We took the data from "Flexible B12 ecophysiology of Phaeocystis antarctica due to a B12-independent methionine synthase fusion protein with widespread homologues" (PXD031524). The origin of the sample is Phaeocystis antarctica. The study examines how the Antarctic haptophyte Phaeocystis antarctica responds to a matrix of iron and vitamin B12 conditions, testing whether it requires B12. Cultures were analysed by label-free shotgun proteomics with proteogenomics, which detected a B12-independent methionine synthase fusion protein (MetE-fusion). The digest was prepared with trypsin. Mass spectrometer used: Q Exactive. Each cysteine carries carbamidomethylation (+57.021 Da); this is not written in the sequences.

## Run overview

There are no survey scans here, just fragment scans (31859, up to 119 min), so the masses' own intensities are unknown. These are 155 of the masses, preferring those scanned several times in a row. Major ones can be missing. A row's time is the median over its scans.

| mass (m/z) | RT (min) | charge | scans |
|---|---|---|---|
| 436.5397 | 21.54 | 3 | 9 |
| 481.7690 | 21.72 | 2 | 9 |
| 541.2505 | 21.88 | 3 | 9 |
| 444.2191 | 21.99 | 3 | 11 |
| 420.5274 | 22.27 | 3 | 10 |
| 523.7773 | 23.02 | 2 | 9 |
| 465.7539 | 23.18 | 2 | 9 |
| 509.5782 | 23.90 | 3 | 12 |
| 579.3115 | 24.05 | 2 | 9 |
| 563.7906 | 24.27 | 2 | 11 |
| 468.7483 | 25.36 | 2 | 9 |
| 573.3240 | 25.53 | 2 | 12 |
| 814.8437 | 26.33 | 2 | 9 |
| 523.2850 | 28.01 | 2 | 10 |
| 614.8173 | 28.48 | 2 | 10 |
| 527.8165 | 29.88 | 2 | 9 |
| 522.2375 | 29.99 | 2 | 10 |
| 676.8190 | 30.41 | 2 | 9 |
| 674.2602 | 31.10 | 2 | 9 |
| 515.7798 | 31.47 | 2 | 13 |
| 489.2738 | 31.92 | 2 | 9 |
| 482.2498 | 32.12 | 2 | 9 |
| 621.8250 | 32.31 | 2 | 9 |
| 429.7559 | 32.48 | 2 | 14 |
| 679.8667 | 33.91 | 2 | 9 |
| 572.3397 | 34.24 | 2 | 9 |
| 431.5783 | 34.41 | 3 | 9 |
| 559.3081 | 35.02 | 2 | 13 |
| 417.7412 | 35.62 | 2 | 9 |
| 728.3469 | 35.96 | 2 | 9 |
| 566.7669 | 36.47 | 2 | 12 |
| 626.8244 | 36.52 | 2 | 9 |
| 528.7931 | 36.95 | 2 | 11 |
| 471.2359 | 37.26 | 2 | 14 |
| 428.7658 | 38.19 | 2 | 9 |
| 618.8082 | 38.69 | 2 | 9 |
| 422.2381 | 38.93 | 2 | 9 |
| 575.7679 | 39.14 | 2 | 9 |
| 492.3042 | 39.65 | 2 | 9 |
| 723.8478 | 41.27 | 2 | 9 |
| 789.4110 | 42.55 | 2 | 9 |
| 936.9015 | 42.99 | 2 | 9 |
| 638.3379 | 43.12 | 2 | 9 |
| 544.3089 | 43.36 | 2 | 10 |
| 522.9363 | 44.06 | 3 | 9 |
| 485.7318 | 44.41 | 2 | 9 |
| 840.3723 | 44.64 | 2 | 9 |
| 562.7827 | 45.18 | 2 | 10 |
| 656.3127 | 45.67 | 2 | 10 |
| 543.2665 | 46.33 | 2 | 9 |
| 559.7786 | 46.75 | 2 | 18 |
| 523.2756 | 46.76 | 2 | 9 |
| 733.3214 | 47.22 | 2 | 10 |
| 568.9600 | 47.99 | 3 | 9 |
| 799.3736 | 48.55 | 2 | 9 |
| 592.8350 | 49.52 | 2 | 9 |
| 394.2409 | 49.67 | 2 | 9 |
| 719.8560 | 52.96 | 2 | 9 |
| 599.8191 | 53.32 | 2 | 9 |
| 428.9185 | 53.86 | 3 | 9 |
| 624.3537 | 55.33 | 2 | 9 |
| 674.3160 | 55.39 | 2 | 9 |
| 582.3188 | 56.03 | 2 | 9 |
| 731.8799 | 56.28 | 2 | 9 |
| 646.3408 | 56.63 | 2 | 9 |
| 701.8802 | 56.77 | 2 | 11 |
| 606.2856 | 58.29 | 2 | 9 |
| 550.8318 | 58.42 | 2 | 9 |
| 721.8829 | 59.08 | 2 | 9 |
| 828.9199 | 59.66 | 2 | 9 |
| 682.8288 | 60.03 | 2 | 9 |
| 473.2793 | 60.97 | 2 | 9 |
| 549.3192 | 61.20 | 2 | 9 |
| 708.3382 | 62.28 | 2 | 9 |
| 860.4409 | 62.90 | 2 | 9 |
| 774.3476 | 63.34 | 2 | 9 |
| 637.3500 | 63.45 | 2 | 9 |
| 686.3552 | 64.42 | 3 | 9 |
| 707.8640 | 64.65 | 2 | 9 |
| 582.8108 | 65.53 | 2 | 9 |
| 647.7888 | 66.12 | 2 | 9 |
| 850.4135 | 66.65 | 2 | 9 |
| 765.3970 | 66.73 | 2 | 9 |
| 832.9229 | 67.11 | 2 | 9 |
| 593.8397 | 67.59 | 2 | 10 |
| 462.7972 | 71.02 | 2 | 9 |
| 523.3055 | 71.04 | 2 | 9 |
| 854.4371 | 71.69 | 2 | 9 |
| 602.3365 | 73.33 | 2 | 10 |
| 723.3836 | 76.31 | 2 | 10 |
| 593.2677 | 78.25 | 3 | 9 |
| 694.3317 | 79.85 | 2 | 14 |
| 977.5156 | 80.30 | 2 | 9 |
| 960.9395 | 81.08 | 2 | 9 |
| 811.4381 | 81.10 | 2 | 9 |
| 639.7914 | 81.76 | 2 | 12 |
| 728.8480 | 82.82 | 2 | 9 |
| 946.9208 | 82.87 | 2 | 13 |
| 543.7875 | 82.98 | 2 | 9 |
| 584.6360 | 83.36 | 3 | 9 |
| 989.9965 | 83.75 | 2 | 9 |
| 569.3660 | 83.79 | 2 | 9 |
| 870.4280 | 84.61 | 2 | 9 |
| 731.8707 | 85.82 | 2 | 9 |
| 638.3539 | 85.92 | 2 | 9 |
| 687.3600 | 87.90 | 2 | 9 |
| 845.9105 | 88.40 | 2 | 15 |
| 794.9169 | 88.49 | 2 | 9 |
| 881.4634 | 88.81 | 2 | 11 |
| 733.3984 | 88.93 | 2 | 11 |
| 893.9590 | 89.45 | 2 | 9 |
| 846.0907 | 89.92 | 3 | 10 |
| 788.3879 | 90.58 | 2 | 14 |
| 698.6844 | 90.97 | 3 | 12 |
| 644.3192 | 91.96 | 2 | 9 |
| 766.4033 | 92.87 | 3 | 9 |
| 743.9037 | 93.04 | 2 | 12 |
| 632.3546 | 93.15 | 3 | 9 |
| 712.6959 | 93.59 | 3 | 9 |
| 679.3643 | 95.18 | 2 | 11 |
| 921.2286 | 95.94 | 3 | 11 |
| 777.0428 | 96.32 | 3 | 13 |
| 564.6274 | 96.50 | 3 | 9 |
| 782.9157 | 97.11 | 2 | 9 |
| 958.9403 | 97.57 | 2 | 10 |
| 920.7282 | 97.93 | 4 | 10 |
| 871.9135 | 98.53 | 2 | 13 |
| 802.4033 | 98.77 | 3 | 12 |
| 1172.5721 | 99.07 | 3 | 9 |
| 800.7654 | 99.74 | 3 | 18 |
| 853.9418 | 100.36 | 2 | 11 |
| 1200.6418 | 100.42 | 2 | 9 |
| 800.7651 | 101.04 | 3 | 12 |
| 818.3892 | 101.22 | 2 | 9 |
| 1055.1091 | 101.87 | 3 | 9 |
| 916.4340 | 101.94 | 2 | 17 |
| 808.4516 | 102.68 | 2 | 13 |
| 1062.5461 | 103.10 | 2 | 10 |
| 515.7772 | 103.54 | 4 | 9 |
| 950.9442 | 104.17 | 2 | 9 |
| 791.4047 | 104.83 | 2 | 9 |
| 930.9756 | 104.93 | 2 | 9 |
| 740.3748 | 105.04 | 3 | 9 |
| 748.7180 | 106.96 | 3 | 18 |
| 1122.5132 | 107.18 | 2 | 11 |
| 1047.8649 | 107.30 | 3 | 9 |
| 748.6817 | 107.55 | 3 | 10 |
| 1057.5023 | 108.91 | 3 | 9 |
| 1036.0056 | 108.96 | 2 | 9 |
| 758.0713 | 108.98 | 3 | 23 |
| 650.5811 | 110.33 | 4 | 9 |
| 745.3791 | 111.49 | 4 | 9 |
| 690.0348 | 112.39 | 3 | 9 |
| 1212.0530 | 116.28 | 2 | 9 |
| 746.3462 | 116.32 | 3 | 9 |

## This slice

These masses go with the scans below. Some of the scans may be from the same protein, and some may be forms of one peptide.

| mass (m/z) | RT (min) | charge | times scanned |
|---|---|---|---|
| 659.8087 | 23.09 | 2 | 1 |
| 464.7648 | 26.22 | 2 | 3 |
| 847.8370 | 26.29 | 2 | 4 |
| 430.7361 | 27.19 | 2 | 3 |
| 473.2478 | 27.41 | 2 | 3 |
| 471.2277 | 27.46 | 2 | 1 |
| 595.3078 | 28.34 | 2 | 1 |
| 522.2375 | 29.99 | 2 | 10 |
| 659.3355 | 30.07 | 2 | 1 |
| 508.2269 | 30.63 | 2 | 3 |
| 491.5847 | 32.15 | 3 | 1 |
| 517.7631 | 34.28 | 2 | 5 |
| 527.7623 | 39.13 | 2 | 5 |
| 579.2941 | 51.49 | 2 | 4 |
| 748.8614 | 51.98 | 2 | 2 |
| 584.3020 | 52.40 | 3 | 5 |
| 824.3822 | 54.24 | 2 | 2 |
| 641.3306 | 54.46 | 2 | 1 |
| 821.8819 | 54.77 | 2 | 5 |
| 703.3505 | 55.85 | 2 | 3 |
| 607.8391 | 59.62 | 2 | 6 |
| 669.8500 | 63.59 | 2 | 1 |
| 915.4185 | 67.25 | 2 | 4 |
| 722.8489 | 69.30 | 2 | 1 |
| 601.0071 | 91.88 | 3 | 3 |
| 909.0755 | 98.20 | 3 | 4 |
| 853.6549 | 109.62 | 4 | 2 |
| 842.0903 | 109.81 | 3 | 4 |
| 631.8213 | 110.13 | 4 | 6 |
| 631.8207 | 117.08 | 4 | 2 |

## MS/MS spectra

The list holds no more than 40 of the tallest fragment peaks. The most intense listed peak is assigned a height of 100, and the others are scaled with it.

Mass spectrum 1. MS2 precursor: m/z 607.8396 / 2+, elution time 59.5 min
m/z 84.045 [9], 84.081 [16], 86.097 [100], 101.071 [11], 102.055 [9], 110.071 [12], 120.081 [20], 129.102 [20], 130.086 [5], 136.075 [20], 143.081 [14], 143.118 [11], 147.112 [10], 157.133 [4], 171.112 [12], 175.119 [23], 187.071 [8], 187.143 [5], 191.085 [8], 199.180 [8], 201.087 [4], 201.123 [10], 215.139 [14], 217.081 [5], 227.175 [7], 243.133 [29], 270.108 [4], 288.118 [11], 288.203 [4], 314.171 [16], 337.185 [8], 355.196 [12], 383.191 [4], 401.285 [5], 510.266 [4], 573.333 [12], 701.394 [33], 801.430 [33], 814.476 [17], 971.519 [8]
Fragment assignments:
86.097	immonium L/I
701.394	y6
175.119	y1
814.476	y7
215.139	TL internal
573.333	y5
288.118	b3
101.071	immonium Q
84.045	immonium E-H2O
102.055	a1
187.071	b2
199.180	LI-CO internal
227.175	LI internal
401.285	y3
187.143	TL-CO internal
270.108	b3-H2O
383.191	b4-H2O
288.203	y2
Candidate peptides:
#1 EGTLIQGDIIR [99%]

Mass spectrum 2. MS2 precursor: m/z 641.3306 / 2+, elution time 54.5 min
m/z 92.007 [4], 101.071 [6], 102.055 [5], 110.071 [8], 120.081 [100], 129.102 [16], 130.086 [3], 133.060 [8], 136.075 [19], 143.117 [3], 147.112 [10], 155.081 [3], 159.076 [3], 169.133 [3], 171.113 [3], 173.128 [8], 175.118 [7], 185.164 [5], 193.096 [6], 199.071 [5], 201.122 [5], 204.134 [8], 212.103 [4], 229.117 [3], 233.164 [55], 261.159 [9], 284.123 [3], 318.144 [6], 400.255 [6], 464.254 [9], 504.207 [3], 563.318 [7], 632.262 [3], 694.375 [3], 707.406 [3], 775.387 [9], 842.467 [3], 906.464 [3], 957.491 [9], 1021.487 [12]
Fragment assignments: no ion series assigned
Candidate peptides: unassigned

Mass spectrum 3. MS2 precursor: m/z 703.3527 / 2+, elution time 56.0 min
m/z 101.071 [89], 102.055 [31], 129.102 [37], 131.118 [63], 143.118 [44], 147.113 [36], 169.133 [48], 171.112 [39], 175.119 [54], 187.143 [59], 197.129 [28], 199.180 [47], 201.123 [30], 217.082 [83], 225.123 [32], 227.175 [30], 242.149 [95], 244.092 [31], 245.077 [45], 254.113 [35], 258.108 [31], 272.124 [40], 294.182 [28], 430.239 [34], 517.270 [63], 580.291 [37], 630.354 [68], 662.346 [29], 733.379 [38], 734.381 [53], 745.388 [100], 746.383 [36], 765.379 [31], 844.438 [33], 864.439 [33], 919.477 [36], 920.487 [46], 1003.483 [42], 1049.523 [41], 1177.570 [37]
Fragment assignments:
745.388	y7
101.071	immonium Q
1003.483	y9
272.124	b3-H2O
129.102	y1-H2O
147.113	y1
102.055	immonium E
201.123	y2-NH3
Candidate peptides:
#1 TSTIEEAQAWAAK [90%]

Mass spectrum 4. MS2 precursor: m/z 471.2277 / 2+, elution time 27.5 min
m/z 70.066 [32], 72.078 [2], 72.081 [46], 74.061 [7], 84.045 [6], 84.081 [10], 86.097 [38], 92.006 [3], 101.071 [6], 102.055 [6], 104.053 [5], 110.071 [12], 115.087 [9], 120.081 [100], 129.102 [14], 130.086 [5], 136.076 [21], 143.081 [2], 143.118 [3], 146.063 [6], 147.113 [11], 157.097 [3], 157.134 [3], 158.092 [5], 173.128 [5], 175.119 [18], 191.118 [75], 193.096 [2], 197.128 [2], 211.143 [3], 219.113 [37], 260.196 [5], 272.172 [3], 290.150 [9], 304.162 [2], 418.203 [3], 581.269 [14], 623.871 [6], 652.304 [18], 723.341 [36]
Fragment assignments:
120.081	immonium F
191.118	a2
219.113	b2
723.341	y6
136.076	immonium Y
652.304	y5
175.119	y1
581.269	y4
290.150	b3
115.087	AA-CO internal
102.055	immonium E
84.045	immonium E-H2O
158.092	y1-NH3
418.203	y3
143.081	AA internal
304.162	y2
Candidate peptides:
#1 AFAAYNER [99%]

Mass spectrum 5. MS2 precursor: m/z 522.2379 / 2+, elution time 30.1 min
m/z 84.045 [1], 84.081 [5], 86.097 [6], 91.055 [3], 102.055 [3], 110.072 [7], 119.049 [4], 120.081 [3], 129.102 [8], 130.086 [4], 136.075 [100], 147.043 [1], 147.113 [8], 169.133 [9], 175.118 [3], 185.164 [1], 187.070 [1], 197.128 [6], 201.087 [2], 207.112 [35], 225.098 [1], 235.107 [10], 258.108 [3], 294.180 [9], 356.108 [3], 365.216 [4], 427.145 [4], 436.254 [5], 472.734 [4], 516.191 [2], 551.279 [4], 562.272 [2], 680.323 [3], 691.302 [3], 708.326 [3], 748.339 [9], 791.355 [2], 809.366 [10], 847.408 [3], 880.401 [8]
Fragment assignments:
136.075	immonium Y
207.112	a2
235.107	b2
809.366	y7
294.180	y2
147.113	y1
880.401	y8
129.102	y1-H2O
436.254	y4
84.081	immonium K-NH3
551.279	y5
365.216	y3
130.086	y1-NH3
102.055	immonium E
680.323	y6
120.081	immonium F
258.108	DAA internal
791.355	y7-H2O
201.087	AE internal
187.070	DA internal
84.045	immonium E-H2O
Candidate peptides:
#1 YAEEDAAFK [99%]

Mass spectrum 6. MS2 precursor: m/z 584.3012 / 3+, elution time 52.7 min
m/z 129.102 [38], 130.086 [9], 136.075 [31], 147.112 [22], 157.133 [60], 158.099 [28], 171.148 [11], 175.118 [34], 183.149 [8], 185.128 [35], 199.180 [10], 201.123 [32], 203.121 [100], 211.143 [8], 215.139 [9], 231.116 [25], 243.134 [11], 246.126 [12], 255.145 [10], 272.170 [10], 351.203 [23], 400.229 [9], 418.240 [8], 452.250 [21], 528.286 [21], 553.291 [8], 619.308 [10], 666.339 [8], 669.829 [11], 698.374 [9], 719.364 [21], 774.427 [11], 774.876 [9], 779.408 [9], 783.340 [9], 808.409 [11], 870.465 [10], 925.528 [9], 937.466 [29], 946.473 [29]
Fragment assignments:
157.133	a2
185.128	b2
175.118	y1
946.473	y9
528.286	y5
719.364	y14²⁺
774.427	y7
669.829	y13²⁺
272.170	y2
619.308	y12²⁺
255.145	y2-NH3
400.229	y4
774.876	y15-H2O²⁺
Candidate peptides:
#1 ALEVTGPHGDFVQGAPR [99%]

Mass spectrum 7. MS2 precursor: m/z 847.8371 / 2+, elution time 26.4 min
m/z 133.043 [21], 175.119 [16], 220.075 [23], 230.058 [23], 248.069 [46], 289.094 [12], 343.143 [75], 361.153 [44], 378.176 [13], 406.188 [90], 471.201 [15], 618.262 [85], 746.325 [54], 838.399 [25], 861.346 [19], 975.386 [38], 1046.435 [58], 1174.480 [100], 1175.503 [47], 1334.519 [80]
Fragment assignments:
1174.480	b11
406.188	y3
618.262	y5
1334.519	y12
343.143	b3-H2O
1046.435	y9
746.325	y6
248.069	b2
361.153	b3
975.386	y8
230.058	b2-H2O
220.075	a2
133.043	a1
861.346	y7
175.119	y1
289.094	CGA internal
Candidate peptides:
#1 CSICGAANDQPDACR [99%]

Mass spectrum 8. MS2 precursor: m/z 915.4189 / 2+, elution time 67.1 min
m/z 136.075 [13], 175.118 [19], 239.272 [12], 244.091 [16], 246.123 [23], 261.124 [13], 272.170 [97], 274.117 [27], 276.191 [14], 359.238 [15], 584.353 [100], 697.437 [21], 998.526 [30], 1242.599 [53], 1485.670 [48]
Fragment assignments:
584.353	y5
1242.599	y11
1485.670	y13
998.526	y9
274.117	b2
246.123	a2
697.437	y6
175.118	y1
244.091	NE internal
359.238	y3
Candidate peptides:
#1 SWANEDEGDELPQLAR [99%]

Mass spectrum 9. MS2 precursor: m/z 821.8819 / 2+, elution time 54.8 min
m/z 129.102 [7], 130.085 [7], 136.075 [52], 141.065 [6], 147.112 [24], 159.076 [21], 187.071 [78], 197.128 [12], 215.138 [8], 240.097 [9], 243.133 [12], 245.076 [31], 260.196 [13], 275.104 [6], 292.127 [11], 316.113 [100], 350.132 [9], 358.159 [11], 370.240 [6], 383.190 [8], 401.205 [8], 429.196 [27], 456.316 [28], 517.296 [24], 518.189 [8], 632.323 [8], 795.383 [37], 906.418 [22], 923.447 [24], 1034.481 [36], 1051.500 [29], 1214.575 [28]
Fragment assignments:
316.113	b3
187.071	b2
136.075	immonium Y
795.383	y6
1034.481	y8-NH3
245.076	DE internal
1051.500	y8
1214.575	y9
429.196	b4
923.447	y7
517.296	y4
147.112	y1
906.418	y7-NH3
159.076	a2
260.196	y2
243.133	EL internal
358.159	DEL internal
292.127	YQ internal
632.323	y5
215.138	EL-CO internal
401.205	a4
129.102	y1-H2O
130.085	y1-NH3
Candidate peptides:
#1 ADELYQQYDEQLK [99%]

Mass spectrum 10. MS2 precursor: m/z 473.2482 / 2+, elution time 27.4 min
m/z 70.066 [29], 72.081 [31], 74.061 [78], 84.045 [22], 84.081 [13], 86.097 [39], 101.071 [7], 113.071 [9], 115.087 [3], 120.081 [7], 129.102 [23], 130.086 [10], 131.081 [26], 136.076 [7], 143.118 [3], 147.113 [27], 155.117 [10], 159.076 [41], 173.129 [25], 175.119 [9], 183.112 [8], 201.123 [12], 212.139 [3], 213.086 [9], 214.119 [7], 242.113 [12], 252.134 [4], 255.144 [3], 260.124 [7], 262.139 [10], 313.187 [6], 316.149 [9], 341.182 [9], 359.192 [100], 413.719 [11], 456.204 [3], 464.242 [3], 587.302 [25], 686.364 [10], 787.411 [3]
Fragment assignments:
359.192	b4
74.061	a1
159.076	b2
86.097	immonium L/I
72.081	immonium V
70.066	immonium P
147.113	y1
131.081	a2
587.302	b6
173.129	TV-CO internal
129.102	y1-H2O
84.081	immonium K-NH3
242.113	b3-H2O
201.123	TV internal
413.719	y8-H2O²⁺
262.139	y2
130.086	y1-NH3
686.364	y6
213.086	PD internal
341.182	b4-H2O
316.149	TVD internal
183.112	TV-H2O internal
260.124	b3
464.242	prec-H2O²⁺
787.411	y7
456.204	b5-H2O
Candidate peptides:
#1 TGTVDIPDK [99%]

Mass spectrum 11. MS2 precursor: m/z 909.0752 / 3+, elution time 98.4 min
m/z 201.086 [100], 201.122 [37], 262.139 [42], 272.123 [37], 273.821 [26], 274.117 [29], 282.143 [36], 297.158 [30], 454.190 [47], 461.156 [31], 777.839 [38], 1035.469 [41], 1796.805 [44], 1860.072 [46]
Fragment assignments:
201.086	b2
454.190	b5-H2O
1796.805	y15
262.139	y2
1035.469	y17²⁺
777.839	y13²⁺
272.123	VDG internal
201.122	LS internal
282.143	b3-H2O
274.117	SW internal
Candidate peptides:
#1 EAVDGALSWLEGNQMAEKEEFEDK [60%]

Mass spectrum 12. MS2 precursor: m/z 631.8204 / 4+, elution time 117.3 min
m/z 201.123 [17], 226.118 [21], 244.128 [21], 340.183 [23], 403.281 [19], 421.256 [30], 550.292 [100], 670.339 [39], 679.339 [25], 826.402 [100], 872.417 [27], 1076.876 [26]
Fragment assignments:
826.402	y6
550.292	y4
670.339	b6
421.256	y3
679.339	y5
340.183	PLE internal
244.128	b2
226.118	b2-H2O
201.123	SI internal
Candidate peptides:
#1 KDPLESIDSGDKVQSVFEEVFR [90%]

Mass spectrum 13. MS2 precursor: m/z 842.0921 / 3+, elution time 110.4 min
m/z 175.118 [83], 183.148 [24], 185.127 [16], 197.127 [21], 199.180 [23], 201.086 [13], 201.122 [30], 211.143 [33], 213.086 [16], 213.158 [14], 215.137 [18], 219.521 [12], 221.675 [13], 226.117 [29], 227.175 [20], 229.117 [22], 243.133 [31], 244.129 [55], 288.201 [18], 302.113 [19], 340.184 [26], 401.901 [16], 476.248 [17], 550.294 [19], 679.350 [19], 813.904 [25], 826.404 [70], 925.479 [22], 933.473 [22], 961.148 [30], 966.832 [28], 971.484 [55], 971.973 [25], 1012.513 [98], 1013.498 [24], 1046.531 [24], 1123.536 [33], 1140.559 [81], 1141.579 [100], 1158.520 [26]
The same neutral mass as scan 12, in a different charge state, but 7 min earlier. Recurring here: that scan's b2, y4, y5 and y6.
Fragment assignments:
1012.513	y8
175.118	y1
1140.559	y9
826.404	y6
244.129	b2
971.484	y17²⁺
211.143	PL internal
1123.536	y9-NH3
243.133	LE internal
201.122	SI internal
226.117	b2-H2O
340.184	PLE internal
813.904	y14²⁺
183.148	PL-CO internal
925.479	y7
229.117	ID internal
679.350	y5
550.294	y4
215.137	LE-CO internal
213.086	DP internal
Candidate peptides:
#1 KDPLESIDSGDKVQSVFEEVFR [90%]

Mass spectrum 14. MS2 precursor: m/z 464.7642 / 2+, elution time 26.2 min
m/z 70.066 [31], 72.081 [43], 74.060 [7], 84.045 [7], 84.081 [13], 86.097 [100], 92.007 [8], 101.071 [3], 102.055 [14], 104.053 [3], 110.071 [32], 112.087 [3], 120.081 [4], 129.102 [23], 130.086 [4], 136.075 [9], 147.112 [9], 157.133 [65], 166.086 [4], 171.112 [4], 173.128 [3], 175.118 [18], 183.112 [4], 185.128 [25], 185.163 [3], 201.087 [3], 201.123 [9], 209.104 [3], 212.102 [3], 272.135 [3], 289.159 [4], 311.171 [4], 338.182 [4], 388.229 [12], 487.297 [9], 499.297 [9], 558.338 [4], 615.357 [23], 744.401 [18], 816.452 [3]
Fragment assignments:
86.097	immonium L/I
157.133	a2
72.081	immonium V
185.128	b2
615.357	y6
744.401	y7
175.118	y1
102.055	immonium E
388.229	y3
487.297	y4
84.045	immonium E-H2O
558.338	y5
171.112	AV internal
289.159	y2
272.135	y2-NH3
112.087	immonium R-NH3
Candidate peptides:
#1 ALEGAVVNR [99%]

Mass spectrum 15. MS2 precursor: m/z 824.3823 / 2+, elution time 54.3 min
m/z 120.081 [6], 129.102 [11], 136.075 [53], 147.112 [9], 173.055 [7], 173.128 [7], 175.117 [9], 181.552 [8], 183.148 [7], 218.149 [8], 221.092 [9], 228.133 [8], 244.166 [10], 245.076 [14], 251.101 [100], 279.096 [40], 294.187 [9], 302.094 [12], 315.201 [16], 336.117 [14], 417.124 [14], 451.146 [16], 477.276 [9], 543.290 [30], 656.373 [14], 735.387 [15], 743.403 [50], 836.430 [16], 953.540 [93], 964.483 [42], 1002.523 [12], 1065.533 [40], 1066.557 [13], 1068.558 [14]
Fragment assignments:
251.101	a2
953.540	y9
136.075	immonium Y
743.403	y7
279.096	b2
543.290	y5
451.146	b4
315.201	y3
417.124	GDED internal
336.117	b3
656.373	y6
245.076	DE internal
1068.558	y10
129.102	y1-H2O
221.092	YG internal
477.276	y9²⁺
147.112	y1
228.133	IN internal
218.149	y2
173.055	GD internal
Candidate peptides:
#1 DYGDEDPLSINNPAK [99%]

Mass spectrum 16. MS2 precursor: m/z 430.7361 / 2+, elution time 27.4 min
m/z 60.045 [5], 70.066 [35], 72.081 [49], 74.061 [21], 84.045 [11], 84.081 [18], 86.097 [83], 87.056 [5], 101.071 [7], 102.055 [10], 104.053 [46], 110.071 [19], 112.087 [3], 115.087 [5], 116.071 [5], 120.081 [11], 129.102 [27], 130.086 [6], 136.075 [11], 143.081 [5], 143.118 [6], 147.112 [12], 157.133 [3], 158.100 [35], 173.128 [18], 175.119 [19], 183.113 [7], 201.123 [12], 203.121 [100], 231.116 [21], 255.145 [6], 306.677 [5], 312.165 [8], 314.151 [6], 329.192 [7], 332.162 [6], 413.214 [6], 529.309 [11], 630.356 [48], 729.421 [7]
Fragment assignments:
203.121	a2
72.081	immonium V
630.356	y6
104.053	immonium M
70.066	immonium P
74.061	immonium T
231.116	b2
175.119	y1
173.128	VT-CO internal
201.123	VT internal
529.309	y5
312.165	y3-NH3
183.113	VT-H2O internal
329.192	y3
729.421	y7
314.151	b3-H2O
413.214	b4-H2O
332.162	b3
255.145	y2-NH3
306.677	y6-H2O²⁺
112.087	immonium R-NH3
Candidate peptides:
#1 MVTVTGPR [99%]

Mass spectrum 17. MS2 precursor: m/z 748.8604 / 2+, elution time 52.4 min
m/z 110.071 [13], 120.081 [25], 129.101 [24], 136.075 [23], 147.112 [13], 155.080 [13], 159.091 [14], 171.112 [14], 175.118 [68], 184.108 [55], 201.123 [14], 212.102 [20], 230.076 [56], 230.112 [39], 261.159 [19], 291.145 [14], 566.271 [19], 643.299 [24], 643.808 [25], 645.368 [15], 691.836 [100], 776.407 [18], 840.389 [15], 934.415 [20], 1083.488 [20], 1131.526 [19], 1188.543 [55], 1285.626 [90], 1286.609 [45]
Fragment assignments:
691.836	y13²⁺
1285.626	y12
175.118	y1
184.108	a2
212.102	b2
566.271	y10²⁺
1131.526	y10
776.407	y7
645.368	y6
291.145	b3-H2O
155.080	PG internal
Candidate peptides:
#1 NPPGPEEMQALASR [90%]

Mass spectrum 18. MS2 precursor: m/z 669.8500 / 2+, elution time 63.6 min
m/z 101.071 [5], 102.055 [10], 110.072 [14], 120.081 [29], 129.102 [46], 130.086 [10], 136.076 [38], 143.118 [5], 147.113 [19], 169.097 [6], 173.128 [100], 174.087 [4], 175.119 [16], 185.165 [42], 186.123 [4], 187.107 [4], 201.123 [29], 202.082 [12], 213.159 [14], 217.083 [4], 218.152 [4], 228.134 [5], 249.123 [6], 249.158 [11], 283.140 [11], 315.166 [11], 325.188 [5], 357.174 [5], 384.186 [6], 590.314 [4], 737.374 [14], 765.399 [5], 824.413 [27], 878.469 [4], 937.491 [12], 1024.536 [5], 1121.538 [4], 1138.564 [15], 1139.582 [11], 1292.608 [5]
Fragment assignments:
173.128	a2
129.102	y1-H2O
201.123	b2
120.081	immonium F
824.413	y7
147.113	y1
1138.564	y10
737.374	y6
937.491	y8
202.082	NS internal
315.166	b3
130.086	y1-NH3
384.186	b4-H2O
1024.536	y9
228.134	IN internal
174.087	NS-CO internal
590.314	y5
1121.538	y10-NH3
Candidate peptides:
#1 SINSLSFDNTLK [99%]

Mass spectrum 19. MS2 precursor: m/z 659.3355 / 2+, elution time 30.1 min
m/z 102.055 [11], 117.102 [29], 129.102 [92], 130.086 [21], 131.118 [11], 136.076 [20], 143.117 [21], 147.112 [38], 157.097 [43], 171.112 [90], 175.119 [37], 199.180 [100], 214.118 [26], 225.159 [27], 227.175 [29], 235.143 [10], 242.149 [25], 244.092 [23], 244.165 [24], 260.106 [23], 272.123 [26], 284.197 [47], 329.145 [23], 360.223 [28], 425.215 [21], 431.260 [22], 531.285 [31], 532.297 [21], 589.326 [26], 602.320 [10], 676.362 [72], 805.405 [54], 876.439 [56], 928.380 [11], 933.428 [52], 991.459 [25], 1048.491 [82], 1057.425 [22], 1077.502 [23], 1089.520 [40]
Fragment assignments:
129.102	y1-H2O
171.112	b2
1048.491	y12
676.362	y8
876.439	y10
805.405	y9
147.112	y1
360.223	y4
272.123	VGD internal
589.326	y7
214.118	GVG internal
991.459	y11
329.145	GVGD internal
244.092	GDA internal
431.260	y5
130.086	y1-NH3
143.117	a2
102.055	immonium E
Candidate peptides:
#1 IGVGDAESGTAGGVK [99%]

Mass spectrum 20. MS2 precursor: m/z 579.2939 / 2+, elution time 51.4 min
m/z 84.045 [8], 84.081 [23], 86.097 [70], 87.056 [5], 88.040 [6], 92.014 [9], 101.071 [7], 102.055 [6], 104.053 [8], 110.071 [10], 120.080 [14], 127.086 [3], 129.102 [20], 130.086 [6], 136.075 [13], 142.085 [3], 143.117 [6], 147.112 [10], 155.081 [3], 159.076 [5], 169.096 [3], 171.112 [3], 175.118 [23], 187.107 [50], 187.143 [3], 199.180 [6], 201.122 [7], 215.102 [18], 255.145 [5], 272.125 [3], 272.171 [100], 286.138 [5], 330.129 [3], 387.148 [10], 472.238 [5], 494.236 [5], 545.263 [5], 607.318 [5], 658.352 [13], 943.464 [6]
Fragment assignments:
272.171	y2
86.097	immonium L/I
187.107	a2
175.118	y1
215.102	b2
658.352	y6
387.148	b4
201.122	LS internal
88.040	a1
143.117	GI-CO internal
472.238	y9²⁺
286.138	DGI internal
545.263	y5
159.076	SA internal
255.145	y2-NH3
330.129	b3
272.125	VDG internal
171.112	GI internal
Candidate peptides:
#1 DVDGILSADPR [99%]

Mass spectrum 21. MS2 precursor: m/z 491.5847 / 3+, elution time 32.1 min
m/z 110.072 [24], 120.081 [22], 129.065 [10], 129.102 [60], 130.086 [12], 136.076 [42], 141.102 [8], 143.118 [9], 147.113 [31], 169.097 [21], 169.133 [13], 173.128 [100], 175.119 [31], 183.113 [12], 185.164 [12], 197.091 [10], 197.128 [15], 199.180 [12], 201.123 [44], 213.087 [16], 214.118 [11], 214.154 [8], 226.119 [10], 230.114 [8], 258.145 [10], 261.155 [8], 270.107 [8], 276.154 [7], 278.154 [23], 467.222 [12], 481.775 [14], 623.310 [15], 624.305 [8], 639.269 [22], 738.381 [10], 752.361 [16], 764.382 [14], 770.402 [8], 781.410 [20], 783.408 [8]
Fragment assignments:
129.102	y1-H2O
147.113	y1
278.154	y2
130.086	y1-NH3
214.118	b2
197.091	y3²⁺
Candidate peptides:
#1 VNPDGASLTKPDMK [90%]

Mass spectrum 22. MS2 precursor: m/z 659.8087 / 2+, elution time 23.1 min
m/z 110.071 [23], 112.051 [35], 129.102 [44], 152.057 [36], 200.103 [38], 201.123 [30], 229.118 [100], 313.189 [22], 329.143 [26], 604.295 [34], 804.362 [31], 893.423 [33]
Fragment assignments:
229.118	b2
129.102	y1-H2O
200.103	QA internal
604.295	y5
804.362	y7
201.123	a2
329.143	QAE internal
Candidate peptides:
#1 LDASQAEAEEQK [90%]

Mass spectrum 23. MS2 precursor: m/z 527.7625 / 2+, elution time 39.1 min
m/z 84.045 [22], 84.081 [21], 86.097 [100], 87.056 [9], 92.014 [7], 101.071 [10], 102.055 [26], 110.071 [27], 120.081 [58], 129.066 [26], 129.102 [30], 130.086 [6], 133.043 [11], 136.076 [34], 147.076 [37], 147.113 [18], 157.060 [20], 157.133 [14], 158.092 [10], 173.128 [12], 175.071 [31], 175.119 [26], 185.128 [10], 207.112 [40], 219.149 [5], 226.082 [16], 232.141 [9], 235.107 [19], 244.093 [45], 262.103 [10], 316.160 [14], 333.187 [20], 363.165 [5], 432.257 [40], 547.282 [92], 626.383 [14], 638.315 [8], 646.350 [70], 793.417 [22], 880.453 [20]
Fragment assignments:
547.282	y5
646.350	y6
120.081	immonium F
244.093	b3-H2O
207.112	SF-CO internal
432.257	y4
147.076	a2
175.071	b2
175.119	y1
793.417	y7
333.187	y3
157.060	b2-H2O
880.453	y8
235.107	SF internal
316.160	y3-NH3
158.092	y1-NH3
262.103	b3
232.141	y2
Candidate peptides:
#1 SSSFVDVTGR [99%]

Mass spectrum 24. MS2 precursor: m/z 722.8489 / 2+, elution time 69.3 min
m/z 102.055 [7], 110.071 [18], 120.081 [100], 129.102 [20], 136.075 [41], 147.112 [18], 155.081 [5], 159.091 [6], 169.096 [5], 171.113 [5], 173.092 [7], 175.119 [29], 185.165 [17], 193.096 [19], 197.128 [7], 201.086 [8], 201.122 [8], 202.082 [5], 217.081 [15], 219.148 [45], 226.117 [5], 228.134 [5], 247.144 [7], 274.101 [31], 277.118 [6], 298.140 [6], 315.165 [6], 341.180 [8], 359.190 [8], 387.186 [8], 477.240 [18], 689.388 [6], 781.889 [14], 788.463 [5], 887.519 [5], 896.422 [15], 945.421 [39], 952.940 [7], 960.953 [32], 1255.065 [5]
Fragment assignments:
945.421	y8
274.101	b3
129.102	y1-H2O
147.112	y1
217.081	b2
387.186	b4
359.190	a4
102.055	immonium E
159.091	immonium W
315.165	y3-H2O
Candidate peptides:
#1 TDGLLPAEEWADK [90%]

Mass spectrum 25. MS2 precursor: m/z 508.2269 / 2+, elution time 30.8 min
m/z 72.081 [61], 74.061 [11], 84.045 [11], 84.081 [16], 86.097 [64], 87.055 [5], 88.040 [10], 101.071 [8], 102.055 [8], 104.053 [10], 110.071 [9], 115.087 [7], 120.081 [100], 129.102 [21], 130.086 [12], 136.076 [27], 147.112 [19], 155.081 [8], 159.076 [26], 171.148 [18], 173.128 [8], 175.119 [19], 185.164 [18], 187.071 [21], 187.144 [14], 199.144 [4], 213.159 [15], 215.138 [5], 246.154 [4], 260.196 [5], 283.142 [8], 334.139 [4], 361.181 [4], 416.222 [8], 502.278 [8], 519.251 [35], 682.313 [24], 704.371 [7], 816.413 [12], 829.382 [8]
Fragment assignments:
120.081	immonium F
519.251	y5
136.076	immonium Y
159.076	a2
682.313	y6
187.071	b2
175.119	y1
84.045	immonium E-H2O
88.040	a1
829.382	y7
102.055	immonium E
334.139	b3
361.181	y3
Candidate peptides:
#1 DAFYSAGER [99%]

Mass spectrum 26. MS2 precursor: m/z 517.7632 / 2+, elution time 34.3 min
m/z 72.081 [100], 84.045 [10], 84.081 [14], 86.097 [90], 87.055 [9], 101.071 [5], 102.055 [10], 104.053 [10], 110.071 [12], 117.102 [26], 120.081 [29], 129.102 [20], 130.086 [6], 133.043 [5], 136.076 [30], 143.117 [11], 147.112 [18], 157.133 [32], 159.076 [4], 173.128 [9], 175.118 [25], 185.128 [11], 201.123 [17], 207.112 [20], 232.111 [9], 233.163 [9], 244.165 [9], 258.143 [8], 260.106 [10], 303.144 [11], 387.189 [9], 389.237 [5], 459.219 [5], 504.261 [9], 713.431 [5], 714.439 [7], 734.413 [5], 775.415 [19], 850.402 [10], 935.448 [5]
Fragment assignments:
72.081	immonium V
86.097	immonium L/I
129.102	y1-H2O
775.415	y7
147.112	y1
84.081	immonium K-NH3
260.106	b2
84.045	immonium E-H2O
102.055	immonium E
504.261	y4
387.189	GTID internal
232.111	a2
258.143	y2-H2O
130.086	y1-NH3
133.043	immonium C(cam)
389.237	y3
935.448	y8
459.219	y8-H2O²⁺
159.076	GT internal
Candidate peptides:
#1 VCGTIDIEK [99%]

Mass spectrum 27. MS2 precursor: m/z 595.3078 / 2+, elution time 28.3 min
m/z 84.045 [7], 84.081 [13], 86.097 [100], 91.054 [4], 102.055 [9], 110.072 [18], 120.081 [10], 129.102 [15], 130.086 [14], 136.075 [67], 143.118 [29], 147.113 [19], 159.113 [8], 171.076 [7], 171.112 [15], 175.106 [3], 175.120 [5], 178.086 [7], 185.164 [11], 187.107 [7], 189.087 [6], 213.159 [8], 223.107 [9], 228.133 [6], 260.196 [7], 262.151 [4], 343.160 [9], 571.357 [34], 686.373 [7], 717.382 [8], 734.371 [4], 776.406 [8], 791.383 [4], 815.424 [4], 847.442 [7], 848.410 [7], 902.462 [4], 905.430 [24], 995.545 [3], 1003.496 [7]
Fragment assignments:
86.097	immonium L/I
571.357	y5
102.055	immonium E
159.113	a2
187.107	b2
686.373	y6
1003.496	y9
84.045	immonium E-H2O
175.120	y1
262.151	y2
815.424	y7
902.462	y8
Candidate peptides:
#1 VSTSEDPVISR [99%]
Probably co-isolated: GIIGGGDSATAAAK [z=2] - y1 147.113, b2 171.112, y8 734.371, y9 791.383, y10 848.410, y11 905.430

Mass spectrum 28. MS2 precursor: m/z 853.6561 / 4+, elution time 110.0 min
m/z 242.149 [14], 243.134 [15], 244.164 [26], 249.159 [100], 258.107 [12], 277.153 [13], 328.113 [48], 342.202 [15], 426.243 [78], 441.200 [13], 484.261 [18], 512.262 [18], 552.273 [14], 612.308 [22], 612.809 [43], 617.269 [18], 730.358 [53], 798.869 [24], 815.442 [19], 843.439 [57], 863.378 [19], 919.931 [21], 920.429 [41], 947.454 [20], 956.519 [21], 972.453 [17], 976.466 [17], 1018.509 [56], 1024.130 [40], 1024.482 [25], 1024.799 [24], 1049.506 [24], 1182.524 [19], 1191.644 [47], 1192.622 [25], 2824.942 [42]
Fragment assignments:
249.159	a2
1018.509	b9
328.113	DPD internal
612.809	y10²⁺ 13C
920.429	y15²⁺ 13C
798.869	y13²⁺
612.308	y10²⁺
919.931	y15²⁺
863.378	y14²⁺
976.466	y16²⁺
552.273	b5
277.153	b2
Candidate peptides:
#1 YIFAGHVTEYM[Oxidation]ELLEEEDPDRYQAQFAK picked at isotope +3 [90%]

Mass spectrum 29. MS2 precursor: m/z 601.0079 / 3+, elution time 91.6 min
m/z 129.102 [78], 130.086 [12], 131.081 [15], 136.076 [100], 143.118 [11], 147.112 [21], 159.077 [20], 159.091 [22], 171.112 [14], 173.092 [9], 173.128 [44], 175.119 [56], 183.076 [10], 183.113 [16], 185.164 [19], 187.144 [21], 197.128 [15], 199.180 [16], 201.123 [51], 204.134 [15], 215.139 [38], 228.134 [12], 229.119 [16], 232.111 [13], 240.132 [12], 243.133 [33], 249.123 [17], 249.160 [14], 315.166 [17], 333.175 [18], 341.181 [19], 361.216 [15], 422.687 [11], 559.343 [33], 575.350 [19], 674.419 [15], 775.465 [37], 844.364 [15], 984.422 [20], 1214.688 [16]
Fragment assignments:
175.119	y1
775.465	y7
159.077	b2
341.181	b4-H2O
575.350	y5
131.081	a2
361.216	y3
674.419	y6
Candidate peptides:
#1 TGTVDIPDKVTVTIVSR [99%]

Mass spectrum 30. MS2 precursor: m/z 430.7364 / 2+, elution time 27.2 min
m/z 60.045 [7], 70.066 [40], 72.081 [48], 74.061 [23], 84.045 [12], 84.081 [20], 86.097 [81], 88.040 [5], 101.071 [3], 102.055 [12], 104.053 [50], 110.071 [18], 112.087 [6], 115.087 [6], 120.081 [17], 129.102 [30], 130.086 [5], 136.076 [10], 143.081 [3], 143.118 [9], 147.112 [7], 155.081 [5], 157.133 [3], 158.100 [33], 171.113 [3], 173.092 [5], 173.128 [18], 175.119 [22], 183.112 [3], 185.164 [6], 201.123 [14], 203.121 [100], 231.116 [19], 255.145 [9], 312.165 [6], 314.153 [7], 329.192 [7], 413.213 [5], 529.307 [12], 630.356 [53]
Same precursor as scan 16 and at about the same time. Shared peaks include that scan's b2, y1, y3, y5 and y6.
Fragment assignments:
203.121	a2
630.356	y6
104.053	immonium M
72.081	immonium V
70.066	immonium P
74.061	immonium T
175.119	y1
231.116	b2
173.128	VT-CO internal
201.123	VT internal
529.307	y5
255.145	y2-NH3
329.192	y3
314.153	b3-H2O
312.165	y3-NH3
112.087	immonium R-NH3
155.081	GP internal
413.213	y4-NH3
183.112	VT-H2O internal
Candidate peptides:
#1 MVTVTGPR [99%]

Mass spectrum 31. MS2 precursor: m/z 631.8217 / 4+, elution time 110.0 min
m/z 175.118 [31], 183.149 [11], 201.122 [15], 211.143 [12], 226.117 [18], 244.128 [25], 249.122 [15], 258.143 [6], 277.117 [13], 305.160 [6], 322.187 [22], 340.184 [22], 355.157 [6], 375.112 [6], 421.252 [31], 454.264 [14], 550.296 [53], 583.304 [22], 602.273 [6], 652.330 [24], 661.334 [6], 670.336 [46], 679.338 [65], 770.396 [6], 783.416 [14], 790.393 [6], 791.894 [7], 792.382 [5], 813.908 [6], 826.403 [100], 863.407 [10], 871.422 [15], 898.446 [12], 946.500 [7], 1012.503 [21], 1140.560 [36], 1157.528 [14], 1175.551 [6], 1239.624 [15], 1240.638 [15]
The same neutral mass as scan 13, in a different charge state and at about the same time. The peaks in common include that scan's b2, y1, y4, y5, y6, y8, y9 and y14²⁺.
Fragment assignments:
826.403	y6
679.338	y5
550.296	y4
670.336	b6
1140.560	y9
421.252	y3
175.118	y1
244.128	b2
652.330	b6-H2O
583.304	b5
340.184	PLE internal
322.187	y2
1012.503	y8
226.117	b2-H2O
201.122	SI internal
1240.638	y10 13C
1239.624	y10
871.422	y15²⁺
249.122	FE-CO internal
454.264	b4
783.416	b7
1157.528	b11
277.117	FE internal
898.446	b8
211.143	PL internal
183.149	PL-CO internal
813.908	y14²⁺
375.112	DSGD internal
661.334	y5-H2O
305.160	y2-NH3
770.396	y13²⁺
Candidate peptides:
#1 KDPLESIDSGDKVQSVFEEVFR [99%]

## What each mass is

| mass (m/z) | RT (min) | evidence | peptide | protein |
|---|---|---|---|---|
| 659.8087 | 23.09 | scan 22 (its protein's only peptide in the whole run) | LDASQAEAEEQK | Uncharacterized protein (A0A7S0E3Z6) (rests on one peptide) |
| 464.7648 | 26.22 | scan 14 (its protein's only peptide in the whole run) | ALEGAVVNR | Uncharacterized protein (A0A7S0NB29) (rests on one peptide) |
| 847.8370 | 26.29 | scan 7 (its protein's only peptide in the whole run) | CSICGAANDQPDACR | Uncharacterized protein (A0A7S0ELY3) (rests on one peptide) |
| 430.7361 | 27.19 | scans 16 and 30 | MVTVTGPR | Large ribosomal subunit protein uL6 alpha-beta domain-containing protein (A0A7S0HTH0) |
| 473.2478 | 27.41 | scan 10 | TGTVDIPDK | Large ribosomal subunit protein uL6 alpha-beta domain-containing protein (A0A7S0HTH0) |
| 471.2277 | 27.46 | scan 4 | AFAAYNER | chlI |
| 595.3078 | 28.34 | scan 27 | VSTSEDPVISR | Eukaryotic translation initiation factor 3 subunit D (A0A7S0E7X4) |
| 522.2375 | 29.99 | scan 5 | YAEEDAAFK | Heat shock protein 70 (A0A7S0EID2) |
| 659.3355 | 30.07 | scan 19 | IGVGDAESGTAGGVK | Mesencephalic astrocyte-derived neurotrophic factor homolog (A0A7S0EWZ5) |
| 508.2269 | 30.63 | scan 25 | DAFYSAGER | Proteasome subunit beta (A0A7S0NAI0) |
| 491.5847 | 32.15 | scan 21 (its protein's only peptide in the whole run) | VNPDGASLTKPDMK | Uncharacterized protein (A0A7S0HI29) (rests on one peptide) |
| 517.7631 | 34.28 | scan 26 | VCGTIDIEK | chlI |
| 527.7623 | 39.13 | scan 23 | SSSFVDVTGR | Uncharacterized protein (A0A7S0E5Z5) |
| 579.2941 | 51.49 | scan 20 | DVDGILSADPR | aspartate kinase (A0A7S0EUU4) |
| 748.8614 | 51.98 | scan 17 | NPPGPEEMQALASR | eIF3a PCI domain-containing protein (A0A7S0EDE4) |
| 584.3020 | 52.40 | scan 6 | ALEVTGPHGDFVQGAPR | CSD domain-containing protein (A0A7S0EH47) |
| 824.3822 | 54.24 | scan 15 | DYGDEDPLSINNPAK | Eukaryotic translation initiation factor 3 subunit D (A0A7S0E7X4) |
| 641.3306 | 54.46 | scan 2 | not assigned | - |
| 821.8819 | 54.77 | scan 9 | ADELYQQYDEQLK | atpG |
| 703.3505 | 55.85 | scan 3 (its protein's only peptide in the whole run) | TSTIEEAQAWAAK | PH domain-containing protein (A0A7S0NEA3) (rests on one peptide) |
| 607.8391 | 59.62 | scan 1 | EGTLIQGDIIR | Uncharacterized protein (A0A7S0EJT5) |
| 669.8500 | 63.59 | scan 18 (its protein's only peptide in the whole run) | SINSLSFDNTLK | atp8 (rests on one peptide) |
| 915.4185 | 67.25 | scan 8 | SWANEDEGDELPQLAR | eIF3a PCI domain-containing protein (A0A7S0EDE4) |
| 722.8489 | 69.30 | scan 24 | TDGLLPAEEWADK | Clathrin/coatomer adaptor adaptin-like N-terminal domain-containing protein (A0A7S0H914) |
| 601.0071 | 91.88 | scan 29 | TGTVDIPDKVTVTIVSR | Large ribosomal subunit protein uL6 alpha-beta domain-containing protein (A0A7S0HTH0) |
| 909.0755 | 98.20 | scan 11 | EAVDGALSWLEGNQMAEKEEFEDK (uncertain) | Heat shock protein 70 (A0A7S0EID2), if the peptide is right |
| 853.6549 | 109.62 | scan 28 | YIFAGHVTEYM[Oxidation]ELLEEEDPDRYQAQFAK picked at isotope +3 | Large ribosomal subunit protein uL18 C-terminal eukaryotes domain-containing protein (A0A7S0EHJ8) |
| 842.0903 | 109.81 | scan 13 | KDPLESIDSGDKVQSVFEEVFR | chlI |
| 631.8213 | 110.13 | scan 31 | KDPLESIDSGDKVQSVFEEVFR | chlI |
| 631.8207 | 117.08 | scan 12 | KDPLESIDSGDKVQSVFEEVFR | chlI |

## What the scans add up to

- Scans 4, 12, 13, 26 and 31: 3 peptides of Mg-protoporphyrin IX chelatase (chlI, G9FIB3). These scans cover residues 121-129, 303-310 and 332-353 of its 353 residues.
- Scans 8 and 17: 2 peptides of eIF3a PCI domain-containing protein (PANT1444_LOCUS7177, A0A7S0EDE4). These scans cover residues 327-340 and 889-904 of its 956 residues.
- Scans 10, 16, 29 and 30: 3 peptides of Large ribosomal subunit protein uL6 alpha-beta domain-containing protein (PANT1444_LOCUS13911, A0A7S0HTH0). These scans cover residues 25-49 of its 206 residues.
- Scans 15 and 27: 2 peptides of Eukaryotic translation initiation factor 3 subunit D (PANT1444_LOCUS5064, A0A7S0E7X4). These scans cover residues 248-258 and 325-339 of its 588 residues.